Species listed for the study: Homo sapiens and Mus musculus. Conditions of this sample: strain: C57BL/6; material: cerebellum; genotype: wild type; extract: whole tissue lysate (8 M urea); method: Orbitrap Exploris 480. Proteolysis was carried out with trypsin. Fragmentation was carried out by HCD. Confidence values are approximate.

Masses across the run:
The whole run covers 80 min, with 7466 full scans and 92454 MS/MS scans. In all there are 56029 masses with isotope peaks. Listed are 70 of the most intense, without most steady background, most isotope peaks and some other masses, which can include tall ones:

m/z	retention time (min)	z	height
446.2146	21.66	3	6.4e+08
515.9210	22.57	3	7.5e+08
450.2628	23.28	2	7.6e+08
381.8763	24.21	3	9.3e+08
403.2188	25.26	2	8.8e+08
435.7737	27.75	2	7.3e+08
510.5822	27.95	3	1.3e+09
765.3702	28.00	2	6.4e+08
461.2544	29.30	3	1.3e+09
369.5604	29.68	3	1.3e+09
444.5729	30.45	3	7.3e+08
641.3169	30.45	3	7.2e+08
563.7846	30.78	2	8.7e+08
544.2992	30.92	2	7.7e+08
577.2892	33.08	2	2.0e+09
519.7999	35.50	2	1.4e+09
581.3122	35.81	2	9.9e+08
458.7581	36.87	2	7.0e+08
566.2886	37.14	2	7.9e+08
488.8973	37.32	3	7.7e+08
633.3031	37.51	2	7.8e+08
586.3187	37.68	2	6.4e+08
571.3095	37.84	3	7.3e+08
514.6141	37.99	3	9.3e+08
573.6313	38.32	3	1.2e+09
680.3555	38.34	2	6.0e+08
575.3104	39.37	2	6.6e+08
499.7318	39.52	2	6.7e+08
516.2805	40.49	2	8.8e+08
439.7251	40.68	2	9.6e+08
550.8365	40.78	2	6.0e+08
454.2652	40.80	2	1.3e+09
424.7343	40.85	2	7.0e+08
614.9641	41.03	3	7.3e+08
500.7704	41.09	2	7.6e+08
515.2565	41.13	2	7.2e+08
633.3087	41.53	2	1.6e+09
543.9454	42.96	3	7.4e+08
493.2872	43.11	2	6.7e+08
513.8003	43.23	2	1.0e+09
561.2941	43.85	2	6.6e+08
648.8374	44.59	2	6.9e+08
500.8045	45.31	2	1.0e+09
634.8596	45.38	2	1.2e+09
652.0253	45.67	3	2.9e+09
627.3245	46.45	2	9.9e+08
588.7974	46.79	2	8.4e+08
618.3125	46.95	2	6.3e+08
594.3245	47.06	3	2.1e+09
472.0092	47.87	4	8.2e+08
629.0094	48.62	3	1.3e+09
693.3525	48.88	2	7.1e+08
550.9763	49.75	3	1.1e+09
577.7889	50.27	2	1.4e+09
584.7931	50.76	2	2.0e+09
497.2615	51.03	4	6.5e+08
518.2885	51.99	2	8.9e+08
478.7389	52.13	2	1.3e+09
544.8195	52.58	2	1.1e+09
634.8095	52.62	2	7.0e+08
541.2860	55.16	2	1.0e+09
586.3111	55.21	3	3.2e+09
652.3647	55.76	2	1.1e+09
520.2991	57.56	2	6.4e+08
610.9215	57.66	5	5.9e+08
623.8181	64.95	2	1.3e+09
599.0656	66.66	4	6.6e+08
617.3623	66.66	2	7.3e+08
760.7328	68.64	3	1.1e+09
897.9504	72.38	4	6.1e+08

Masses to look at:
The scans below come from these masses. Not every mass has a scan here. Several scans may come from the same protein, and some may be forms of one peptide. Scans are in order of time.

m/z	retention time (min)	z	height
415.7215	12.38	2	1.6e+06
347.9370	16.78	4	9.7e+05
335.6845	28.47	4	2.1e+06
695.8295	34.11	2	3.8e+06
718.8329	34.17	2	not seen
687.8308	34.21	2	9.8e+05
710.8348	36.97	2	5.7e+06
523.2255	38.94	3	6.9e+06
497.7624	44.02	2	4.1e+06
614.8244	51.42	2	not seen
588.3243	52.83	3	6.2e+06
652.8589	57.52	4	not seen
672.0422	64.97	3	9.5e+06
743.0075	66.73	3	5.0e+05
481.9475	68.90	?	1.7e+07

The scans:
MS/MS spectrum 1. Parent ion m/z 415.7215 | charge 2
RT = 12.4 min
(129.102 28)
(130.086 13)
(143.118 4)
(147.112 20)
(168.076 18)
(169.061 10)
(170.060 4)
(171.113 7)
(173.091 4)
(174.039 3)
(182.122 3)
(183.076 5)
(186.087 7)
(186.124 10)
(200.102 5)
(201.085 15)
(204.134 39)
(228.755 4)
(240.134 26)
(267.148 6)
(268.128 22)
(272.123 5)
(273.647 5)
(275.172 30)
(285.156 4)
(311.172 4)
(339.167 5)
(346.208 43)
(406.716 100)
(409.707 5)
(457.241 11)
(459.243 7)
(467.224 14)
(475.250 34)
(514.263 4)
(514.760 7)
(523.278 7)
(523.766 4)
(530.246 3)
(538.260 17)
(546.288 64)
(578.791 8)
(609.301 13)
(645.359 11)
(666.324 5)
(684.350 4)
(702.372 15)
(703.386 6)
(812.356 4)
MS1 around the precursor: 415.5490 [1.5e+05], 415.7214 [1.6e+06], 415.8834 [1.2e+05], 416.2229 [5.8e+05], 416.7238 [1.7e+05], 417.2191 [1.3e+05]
Peak labels:
mz,ion
147.112,y1 +K
204.134,y2 +G
275.172,y3 +A
346.208,y4 +A
475.250,y5 +E
546.288,y6 +A
273.647,y6²⁺
645.359,y7 +V
702.372,y8 +G
186.087,b2 +QG
285.156,b3 +V
129.102,y1-H2O
130.086,y1-NH3
186.124,y2-H2O
457.241,y5-H2O
168.076,b2-H2O
169.061,b2-NH3
267.148,b3-H2O
268.128,b3-NH3
339.167,b4-NH3
467.224,b5-H2O
538.260,b6-H2O
609.301,b7-H2O
666.324,b8-H2O
406.716,p-H2O²⁺
143.118,int VA-CO
171.113,int VA
173.091,int AE-CO
183.076,int AE-H2O
200.102,int AAG
201.085,int AE
272.123,int AEA
Peptide: QGVAEAAGK
Probability correct: 99%

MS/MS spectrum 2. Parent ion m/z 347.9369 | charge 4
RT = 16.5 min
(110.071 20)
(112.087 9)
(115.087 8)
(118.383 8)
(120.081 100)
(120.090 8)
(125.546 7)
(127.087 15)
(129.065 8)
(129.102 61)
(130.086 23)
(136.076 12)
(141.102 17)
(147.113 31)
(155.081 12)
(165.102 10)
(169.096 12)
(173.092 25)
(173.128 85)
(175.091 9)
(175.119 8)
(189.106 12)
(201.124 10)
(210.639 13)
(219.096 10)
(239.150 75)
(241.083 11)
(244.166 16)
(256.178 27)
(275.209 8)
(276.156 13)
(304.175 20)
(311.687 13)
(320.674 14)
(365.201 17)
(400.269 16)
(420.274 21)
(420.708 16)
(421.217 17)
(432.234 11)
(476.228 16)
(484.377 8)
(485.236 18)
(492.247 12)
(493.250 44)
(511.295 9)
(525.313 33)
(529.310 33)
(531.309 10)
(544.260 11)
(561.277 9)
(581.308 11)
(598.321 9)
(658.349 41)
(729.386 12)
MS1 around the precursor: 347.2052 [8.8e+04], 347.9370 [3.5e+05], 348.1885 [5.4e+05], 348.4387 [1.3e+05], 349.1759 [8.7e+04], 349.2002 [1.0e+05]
Peak labels:
mz,ion
147.113,y1 +K
244.166,y2 +P
400.269,y3 +R
529.310,y4 +E
658.349,y5 +E
729.386,y6 +A
365.201,y6²⁺
256.178,b2 +VR
531.309,b4 +FQ
129.102,y1-H2O
130.086,y1-NH3
511.295,y4-H2O
320.674,y5-H2O²⁺
485.236,y8-NH3²⁺
239.150,b2-NH3
120.081,b2-NH3²⁺
304.175,int RF
432.234,int RFQ
561.277,int RFQE
112.087,imm(R-NH3)
Peptide: VRFQEAEERPK
Probability correct: 99%

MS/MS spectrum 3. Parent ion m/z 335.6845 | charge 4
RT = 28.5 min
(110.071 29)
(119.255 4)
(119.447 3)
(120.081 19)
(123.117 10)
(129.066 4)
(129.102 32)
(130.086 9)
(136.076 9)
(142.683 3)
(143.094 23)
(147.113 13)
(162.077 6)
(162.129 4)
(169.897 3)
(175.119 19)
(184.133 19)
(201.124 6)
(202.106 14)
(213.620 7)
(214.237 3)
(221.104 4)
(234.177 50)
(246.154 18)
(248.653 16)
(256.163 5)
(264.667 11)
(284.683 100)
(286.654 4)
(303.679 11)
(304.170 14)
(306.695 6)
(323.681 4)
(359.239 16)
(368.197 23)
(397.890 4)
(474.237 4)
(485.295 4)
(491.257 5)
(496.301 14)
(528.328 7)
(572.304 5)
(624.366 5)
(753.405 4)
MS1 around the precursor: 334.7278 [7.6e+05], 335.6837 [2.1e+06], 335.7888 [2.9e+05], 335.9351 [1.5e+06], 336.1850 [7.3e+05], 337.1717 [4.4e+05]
Peak labels:
mz,ion
175.119,y1 +R
246.154,y2 +A
359.239,y3 +L
496.301,y4 +H
248.653,y4²⁺
624.366,y5 +Q
753.405,y6 +E
491.257,y8²⁺ +DL
474.237,b4
304.170,y5-NH3²⁺
368.197,y6-H2O²⁺
110.071,imm(H)
Peptide: MKVDLEQHLAR
Probability correct: 99%

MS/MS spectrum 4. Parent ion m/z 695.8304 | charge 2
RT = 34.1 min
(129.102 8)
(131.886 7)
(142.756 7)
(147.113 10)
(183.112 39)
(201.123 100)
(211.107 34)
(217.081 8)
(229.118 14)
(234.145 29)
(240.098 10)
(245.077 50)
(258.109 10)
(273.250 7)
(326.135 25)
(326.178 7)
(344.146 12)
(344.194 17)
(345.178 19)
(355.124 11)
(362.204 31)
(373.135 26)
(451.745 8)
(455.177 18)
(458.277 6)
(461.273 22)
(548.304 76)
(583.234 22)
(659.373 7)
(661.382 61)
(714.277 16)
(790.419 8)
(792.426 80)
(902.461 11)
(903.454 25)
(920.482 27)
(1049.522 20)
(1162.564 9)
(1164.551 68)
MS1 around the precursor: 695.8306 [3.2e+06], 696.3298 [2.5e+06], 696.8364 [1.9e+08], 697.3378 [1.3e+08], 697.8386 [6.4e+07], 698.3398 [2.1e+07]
Peak labels:
mz,ion
147.113,y1 +K
234.145,y2 +S
362.204,y3 +Q
461.273,y4 +V
548.304,y5 +S
661.382,y6 +L
229.118,b2 +EV
344.146,b3 +D
455.177,b4 +E(-h2o)
583.234,b5 +Q
129.102,y1-H2O
344.194,y3-H2O
345.178,y3-NH3
790.419,y7-H2O
211.107,b2-H2O
326.135,b3-H2O
201.123,a2
240.098,int E(-h2o)Q
355.124,int DE(-h2o)Q
Peptide: EVDE(-h2o)QM(ox)LSVQSK
Probability correct: 75%
Alternatives: EVD(-h2o)EQM(ox)LSVQSK (5%)
The site of the modification is ambiguous.

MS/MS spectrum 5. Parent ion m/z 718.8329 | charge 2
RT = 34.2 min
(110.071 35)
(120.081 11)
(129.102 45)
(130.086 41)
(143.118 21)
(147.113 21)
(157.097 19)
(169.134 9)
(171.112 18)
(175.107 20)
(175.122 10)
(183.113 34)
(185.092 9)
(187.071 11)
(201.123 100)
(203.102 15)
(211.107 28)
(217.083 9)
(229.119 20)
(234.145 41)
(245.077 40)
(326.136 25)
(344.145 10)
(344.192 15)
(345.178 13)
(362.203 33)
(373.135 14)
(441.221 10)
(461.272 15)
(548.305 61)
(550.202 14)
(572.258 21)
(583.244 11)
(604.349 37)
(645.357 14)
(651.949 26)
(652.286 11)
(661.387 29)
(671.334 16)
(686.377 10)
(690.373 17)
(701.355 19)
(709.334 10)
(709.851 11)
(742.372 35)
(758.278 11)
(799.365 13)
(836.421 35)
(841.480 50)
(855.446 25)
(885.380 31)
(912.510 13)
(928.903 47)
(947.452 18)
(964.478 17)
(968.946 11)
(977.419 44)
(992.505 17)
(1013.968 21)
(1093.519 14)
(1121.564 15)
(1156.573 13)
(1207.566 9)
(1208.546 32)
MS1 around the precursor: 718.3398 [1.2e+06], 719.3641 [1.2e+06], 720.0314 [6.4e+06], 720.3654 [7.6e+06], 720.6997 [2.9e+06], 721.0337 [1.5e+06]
Peak labels: no assignments
Peptide: not identified

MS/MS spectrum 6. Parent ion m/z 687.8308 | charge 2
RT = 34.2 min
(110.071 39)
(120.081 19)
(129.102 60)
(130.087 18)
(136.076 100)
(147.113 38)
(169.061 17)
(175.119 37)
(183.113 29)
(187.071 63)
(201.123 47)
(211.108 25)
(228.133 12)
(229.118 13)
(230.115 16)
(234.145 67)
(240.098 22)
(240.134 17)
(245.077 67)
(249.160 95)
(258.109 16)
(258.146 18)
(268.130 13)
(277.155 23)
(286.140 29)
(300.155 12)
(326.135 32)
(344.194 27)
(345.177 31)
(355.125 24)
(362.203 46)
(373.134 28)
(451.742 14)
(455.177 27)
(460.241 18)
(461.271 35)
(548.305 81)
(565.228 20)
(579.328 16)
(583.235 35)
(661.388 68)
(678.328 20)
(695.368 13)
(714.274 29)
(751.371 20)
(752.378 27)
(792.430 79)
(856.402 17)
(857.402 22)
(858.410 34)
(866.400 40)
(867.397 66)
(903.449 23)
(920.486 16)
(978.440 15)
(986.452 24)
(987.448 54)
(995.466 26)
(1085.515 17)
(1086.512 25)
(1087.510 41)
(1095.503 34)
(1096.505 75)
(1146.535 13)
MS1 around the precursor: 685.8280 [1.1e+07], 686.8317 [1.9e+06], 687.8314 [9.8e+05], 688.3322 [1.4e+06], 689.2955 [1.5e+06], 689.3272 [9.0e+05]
Peak labels:
mz,ion
147.113,y1 +K
234.145,y2 +S
362.203,y3 +Q
461.271,y4 +V
548.305,y5 +S
661.388,y6 +L
792.430,y7 +M
920.486,y8 +Q
1146.535,y10 +DE(-h2o)
229.118,b2 +EV
455.177,b4 +DE(-h2o)
583.235,b5 +Q
714.274,b6 +M
129.102,y1-H2O
130.087,y1-NH3
344.194,y3-H2O
345.177,y3-NH3
451.742,y8-H2O²⁺
211.108,b2-H2O
326.135,b3-H2O
565.228,b5-H2O
201.123,a2
355.125,int DE(-h2o)Q
Peptide: EVDE(-h2o)QMLSVQSK
Probability correct: 45%
Alternatives: EVD(-h2o)EQMLSVQSK (45%)
The site of the modification is ambiguous.

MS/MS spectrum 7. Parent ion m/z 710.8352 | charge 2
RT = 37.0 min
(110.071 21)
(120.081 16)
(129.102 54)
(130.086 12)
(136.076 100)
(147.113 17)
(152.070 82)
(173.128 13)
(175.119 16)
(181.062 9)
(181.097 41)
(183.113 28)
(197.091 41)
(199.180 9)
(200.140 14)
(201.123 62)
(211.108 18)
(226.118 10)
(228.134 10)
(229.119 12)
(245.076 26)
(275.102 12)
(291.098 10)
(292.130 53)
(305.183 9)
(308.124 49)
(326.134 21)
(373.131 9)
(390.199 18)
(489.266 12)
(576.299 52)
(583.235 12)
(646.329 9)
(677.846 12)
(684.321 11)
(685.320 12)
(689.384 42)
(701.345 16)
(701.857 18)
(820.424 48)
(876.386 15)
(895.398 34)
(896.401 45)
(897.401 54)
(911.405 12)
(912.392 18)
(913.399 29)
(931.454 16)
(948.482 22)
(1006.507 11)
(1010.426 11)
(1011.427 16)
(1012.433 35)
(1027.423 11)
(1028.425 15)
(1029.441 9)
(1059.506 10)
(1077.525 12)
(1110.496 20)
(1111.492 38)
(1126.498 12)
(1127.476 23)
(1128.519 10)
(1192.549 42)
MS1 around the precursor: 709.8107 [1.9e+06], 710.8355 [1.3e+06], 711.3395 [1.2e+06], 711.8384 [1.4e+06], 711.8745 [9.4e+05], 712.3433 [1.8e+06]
Peak labels:
mz,ion
147.113,y1 +K
390.199,y3 +QS(fo)
489.266,y4 +V
576.299,y5 +S
689.384,y6 +L
820.424,y7 +M
948.482,y8 +Q
1077.525,y9 +E
1192.549,y10 +D
229.119,b2 +EV
129.102,y1-H2O
130.086,y1-NH3
931.454,y8-NH3
1059.506,y9-H2O
211.108,b2-H2O
326.134,b3-H2O
583.235,b5-H2O
201.123,a2
Peptide: EVDEQMLSVQS(fo)K
Probability correct: 85%

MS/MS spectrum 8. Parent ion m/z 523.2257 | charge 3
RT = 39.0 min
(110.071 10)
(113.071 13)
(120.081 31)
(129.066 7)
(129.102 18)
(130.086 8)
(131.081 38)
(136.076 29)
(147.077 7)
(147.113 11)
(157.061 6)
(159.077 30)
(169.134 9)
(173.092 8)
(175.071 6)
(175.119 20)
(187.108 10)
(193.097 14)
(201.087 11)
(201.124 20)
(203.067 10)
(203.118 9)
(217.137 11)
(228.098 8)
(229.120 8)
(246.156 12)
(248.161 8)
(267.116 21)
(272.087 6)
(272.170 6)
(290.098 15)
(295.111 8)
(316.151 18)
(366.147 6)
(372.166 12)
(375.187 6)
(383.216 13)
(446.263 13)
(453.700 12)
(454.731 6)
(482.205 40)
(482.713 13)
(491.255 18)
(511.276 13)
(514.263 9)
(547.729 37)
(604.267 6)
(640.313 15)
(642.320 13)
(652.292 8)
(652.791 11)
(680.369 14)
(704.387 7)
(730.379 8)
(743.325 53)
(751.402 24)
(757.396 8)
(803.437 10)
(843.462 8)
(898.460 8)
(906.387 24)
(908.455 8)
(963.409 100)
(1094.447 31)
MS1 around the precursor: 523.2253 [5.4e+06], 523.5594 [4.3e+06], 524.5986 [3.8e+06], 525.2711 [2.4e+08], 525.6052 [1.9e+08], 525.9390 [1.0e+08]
Peak labels:
mz,ion
175.119,y1 +R
246.156,y2 +A
383.216,y3 +H
511.276,y4 +Q
640.313,y5 +E
743.325,y6 +C
372.166,y6²⁺
906.387,y7 +Y
453.700,y7²⁺
963.409,y8 +G
482.205,y8²⁺
1094.447,y9 +M
547.729,y9²⁺
604.267,y10²⁺ +L
159.077,b2 +AS
228.098,b3-H2O
131.081,a2
147.077,int SS-CO
157.061,int SS-H2O
175.071,int SS
201.124,int DL-CO
203.067,int SD
229.120,int DL
272.087,int SSD-H2O
290.098,int SSD
316.151,int SDL
110.071,imm(H)
136.076,imm(Y)
Peptide: ASSDLMGYCEQHAR
Probability correct: 99%

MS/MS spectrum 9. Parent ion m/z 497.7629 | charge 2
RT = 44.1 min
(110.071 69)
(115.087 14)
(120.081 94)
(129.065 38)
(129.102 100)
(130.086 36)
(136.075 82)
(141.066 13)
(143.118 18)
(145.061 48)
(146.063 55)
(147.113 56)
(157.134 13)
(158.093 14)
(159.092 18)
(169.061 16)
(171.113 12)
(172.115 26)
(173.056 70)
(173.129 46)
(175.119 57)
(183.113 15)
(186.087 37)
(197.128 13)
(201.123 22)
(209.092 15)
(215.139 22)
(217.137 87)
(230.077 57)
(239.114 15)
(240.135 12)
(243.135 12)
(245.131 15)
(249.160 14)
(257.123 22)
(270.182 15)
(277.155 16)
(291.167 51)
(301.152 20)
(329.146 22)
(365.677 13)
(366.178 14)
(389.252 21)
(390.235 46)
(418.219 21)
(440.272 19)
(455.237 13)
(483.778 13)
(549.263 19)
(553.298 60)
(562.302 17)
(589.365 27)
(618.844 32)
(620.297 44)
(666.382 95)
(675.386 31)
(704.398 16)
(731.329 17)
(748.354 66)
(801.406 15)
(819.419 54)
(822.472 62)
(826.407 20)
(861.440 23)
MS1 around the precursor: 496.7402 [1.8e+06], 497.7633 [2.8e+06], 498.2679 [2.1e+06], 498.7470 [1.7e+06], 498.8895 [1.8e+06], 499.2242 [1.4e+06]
Peak labels:
mz,ion
147.113,y1 +K
291.167,y3 +GS
390.235,y4 +V
553.298,y5 +Y
277.155,y5²⁺
666.382,y6 +L
822.472,y8 +GV
173.056,b1 +(carb)-E
230.077,b2 +G
329.146,b3 +V
129.102,y1-H2O
130.086,y1-NH3
145.061,a1
301.152,a3
270.182,int GVL
136.075,imm(Y)
Peptide: (carb)-EGVLYVGSK
Probability correct: 90%

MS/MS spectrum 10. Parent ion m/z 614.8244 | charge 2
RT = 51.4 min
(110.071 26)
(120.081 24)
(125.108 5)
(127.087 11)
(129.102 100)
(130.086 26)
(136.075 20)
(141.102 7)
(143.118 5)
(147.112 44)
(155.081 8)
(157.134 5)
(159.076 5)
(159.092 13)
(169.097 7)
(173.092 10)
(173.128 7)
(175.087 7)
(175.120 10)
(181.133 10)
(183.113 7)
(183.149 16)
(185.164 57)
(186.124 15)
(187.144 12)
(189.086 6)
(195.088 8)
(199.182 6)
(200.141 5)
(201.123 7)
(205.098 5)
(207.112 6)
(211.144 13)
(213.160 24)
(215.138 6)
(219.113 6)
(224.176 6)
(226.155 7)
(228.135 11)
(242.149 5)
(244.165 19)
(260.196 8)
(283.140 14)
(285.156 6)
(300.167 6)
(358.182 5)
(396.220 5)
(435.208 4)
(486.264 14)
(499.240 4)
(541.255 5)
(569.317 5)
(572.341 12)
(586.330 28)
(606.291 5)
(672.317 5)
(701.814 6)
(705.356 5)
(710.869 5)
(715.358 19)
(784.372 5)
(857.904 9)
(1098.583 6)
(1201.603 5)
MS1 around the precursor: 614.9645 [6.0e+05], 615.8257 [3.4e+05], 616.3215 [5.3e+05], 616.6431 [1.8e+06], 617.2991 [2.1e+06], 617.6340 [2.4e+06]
Peak labels: no assignments
Peptide: not identified

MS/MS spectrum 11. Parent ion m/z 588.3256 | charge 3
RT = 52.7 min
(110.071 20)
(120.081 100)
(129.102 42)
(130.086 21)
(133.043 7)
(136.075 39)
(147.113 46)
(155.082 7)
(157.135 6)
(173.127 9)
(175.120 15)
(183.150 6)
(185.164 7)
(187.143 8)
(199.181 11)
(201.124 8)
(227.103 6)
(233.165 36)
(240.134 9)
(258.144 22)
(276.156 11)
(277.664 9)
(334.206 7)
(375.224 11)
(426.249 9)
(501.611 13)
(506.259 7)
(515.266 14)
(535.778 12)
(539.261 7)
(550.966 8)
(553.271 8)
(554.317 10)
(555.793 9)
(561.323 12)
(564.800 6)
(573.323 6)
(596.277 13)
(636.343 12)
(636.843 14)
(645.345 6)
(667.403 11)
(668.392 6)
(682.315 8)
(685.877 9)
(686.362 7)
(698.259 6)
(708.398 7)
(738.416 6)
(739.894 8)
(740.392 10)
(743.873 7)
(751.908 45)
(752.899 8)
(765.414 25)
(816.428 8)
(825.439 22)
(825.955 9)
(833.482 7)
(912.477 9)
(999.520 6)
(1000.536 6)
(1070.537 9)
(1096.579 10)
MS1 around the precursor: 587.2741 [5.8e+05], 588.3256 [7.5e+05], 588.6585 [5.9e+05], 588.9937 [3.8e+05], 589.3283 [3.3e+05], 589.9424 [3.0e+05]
Peak labels:
mz,ion
147.113,y1 +K
276.156,y2 +E
375.224,y3 +V
561.323,y5 +SV
708.398,y6 +F
765.414,y7 +G
912.477,y8 +F
999.520,y9 +S
1096.579,y10 +P
751.908,y13²⁺ +HRI
501.611,y13³⁺
825.439,y14²⁺ +F
554.317,b4
277.664,b4²⁺
667.403,b5 +I
334.206,b5²⁺
426.249,b7²⁺ +PS
645.345,b11²⁺
129.102,y1-H2O
130.086,y1-NH3
258.144,y2-H2O
816.428,y14-H2O²⁺
833.482,b7-H2O
636.343,b11-H2O²⁺
685.877,b12-H2O²⁺
686.362,b12-NH3²⁺
233.165,a2
110.071,imm(H)
120.081,imm(F)
636.843,b11-H2O²⁺ isotope
Peptide: LFHRIPSFGFSVVEK
Probability correct: 99%

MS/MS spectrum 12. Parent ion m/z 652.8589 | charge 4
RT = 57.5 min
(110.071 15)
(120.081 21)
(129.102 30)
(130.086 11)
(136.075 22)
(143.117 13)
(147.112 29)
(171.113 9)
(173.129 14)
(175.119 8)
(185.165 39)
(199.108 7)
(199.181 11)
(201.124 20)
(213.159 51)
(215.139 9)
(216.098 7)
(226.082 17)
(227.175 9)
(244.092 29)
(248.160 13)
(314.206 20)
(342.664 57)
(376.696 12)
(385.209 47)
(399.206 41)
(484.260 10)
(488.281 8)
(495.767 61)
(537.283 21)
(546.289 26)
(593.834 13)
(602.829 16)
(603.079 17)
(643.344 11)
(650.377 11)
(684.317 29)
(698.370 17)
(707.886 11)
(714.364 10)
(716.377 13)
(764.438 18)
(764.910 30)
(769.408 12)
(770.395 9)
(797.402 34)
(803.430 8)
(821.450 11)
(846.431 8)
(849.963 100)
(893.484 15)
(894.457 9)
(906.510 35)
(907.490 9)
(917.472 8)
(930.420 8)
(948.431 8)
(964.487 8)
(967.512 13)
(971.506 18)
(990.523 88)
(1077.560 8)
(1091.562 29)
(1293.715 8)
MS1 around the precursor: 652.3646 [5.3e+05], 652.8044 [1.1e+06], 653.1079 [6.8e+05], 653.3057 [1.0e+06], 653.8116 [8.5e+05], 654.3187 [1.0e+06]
Peak labels:
mz,ion
147.112,y1 +K
846.431,y7
917.472,y8 +A
537.283,y9²⁺ +R
593.834,y10²⁺ +I
650.377,y11²⁺ +I
707.886,y12²⁺ +D
764.910,y13²⁺ +N
821.450,y14²⁺ +I
849.963,y15²⁺ +G
906.510,y16²⁺ +I
684.317,b5
342.664,b5²⁺
797.402,b6 +I
399.206,b6²⁺
967.512,b8 +IG
484.260,b8²⁺
129.102,y1-H2O
130.086,y1-NH3
769.408,a6
110.071,imm(H)
120.081,imm(F)
Peptide: FRHENIIGINDIIRAPTIEQMK
Probability correct: 90%

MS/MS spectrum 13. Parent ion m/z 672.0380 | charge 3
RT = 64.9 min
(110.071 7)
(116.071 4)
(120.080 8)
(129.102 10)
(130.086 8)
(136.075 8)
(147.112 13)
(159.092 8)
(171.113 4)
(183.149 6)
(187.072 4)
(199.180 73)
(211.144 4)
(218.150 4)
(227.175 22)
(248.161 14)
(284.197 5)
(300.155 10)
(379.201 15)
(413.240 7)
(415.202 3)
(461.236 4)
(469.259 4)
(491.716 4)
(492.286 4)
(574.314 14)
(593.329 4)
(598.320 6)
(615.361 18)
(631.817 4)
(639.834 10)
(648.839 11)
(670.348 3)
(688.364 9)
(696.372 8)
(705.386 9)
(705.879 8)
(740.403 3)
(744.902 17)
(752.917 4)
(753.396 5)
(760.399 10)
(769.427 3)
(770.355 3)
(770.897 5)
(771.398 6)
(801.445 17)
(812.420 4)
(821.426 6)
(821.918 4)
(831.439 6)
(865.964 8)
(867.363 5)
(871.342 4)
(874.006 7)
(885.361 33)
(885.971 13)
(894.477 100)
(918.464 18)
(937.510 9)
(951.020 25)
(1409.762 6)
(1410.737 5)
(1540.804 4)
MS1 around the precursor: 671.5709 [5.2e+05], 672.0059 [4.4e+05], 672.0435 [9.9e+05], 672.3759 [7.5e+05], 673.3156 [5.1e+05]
Peak labels:
mz,ion
147.112,y1 +K
248.161,y2 +T
379.201,y3 +M
492.286,y4 +I
593.329,y5 +T
740.403,y6 +F
574.314,y9²⁺ +RHN
631.817,y10²⁺ +D
688.364,y11²⁺ +L
744.902,y12²⁺ +L
801.445,y13²⁺ +L
865.964,y14²⁺ +E
894.477,y15²⁺ +G
951.020,y16²⁺ +L
227.175,b2 +LL
284.197,b3 +G
413.240,b4 +E
129.102,y1-H2O
130.086,y1-NH3
116.071,y2-NH3²⁺
885.971,y15-NH3²⁺
752.917,b13-H2O²⁺
199.180,a2
171.113,int LG
187.072,int GE
300.155,int LGE
110.071,imm(H)
120.080,imm(F)
Peptide: LLGELLLDRHNFTIMTK
Probability correct: 80%
Alternatives: LLGELILDRHNFTIMTK (10%)
The sequence fits with Ile and with Leu.
Likely interfering peptide: YYRESADPLSAWLQDAK, 3+, precursor 671.66. Ions: y2 218.150, y4 461.236, y6 760.399, y7 831.439, y8 918.464

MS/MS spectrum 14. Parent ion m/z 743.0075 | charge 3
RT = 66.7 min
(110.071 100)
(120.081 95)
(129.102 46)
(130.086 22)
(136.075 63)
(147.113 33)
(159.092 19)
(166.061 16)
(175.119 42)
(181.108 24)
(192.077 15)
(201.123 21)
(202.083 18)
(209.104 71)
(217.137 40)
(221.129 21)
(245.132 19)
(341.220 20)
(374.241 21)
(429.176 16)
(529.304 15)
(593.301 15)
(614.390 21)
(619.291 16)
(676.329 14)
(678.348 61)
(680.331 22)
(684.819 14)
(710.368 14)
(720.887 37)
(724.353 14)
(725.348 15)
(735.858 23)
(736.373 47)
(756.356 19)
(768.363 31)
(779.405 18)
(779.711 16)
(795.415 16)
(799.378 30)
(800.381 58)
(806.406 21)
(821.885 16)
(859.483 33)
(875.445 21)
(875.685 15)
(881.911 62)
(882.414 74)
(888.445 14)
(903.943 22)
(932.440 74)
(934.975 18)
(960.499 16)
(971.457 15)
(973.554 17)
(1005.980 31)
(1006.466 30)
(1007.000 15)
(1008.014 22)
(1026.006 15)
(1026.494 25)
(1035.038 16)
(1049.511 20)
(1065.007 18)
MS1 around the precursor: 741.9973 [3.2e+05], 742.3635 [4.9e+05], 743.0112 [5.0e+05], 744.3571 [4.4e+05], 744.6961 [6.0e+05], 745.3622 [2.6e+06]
Peak labels:
mz,ion
175.119,y1 +R
593.301,y5
680.331,y6 +S
779.405,y7 +V
678.348,y11²⁺
735.858,y12²⁺ +D
800.381,y13²⁺ +E
881.911,y14²⁺ +Y
932.440,y15²⁺ +T
1005.980,y16²⁺ +F
245.132,y4-NH3²⁺
120.081,imm(F)
136.075,imm(Y)
159.092,imm(W)
882.414,y14²⁺ isotope
Peptide: ESFTYEDYRWAVSSVMTR
Probability correct: 99%

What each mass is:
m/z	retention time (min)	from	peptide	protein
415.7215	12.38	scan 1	QGVAEAAGK	Snca
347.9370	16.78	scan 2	VRFQEAEERPK	Hsph1
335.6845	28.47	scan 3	MKVDLEQHLAR	Ttyh2
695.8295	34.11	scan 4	EVDE(-h2o)QM(ox)LSVQSK (site uncertain)	Tubb4a
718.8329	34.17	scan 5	unknown	-
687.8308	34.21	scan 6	EVDE(-h2o)QMLSVQSK (site uncertain)	Tubb4a
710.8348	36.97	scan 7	EVDEQMLSVQS(fo)K	Tubb4a
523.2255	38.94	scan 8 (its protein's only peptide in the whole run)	ASSDLMGYCEQHAR	Gng7 (rests on one peptide)
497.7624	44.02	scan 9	(carb)-EGVLYVGSK	Snca (or a close relative)
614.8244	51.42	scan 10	unknown	-
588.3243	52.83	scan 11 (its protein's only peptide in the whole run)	LFHRIPSFGFSVVEK	Elac1 (rests on one peptide)
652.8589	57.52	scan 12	FRHENIIGINDIIRAPTIEQMK	Mapk1
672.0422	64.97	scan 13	LLGELLLDRHNFTIMTK (I or L uncertain)	Cab39 (or a close relative)
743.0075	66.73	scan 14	ESFTYEDYRWAVSSVMTR	Setd3
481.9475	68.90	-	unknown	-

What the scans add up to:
- Scans 1 and 9: 2 peptides of Alpha-synuclein (Snca, O55042). These scans cover residues 24-32 and 35-43 of its 140 residues. 1 of the peptides could also come from a close relative.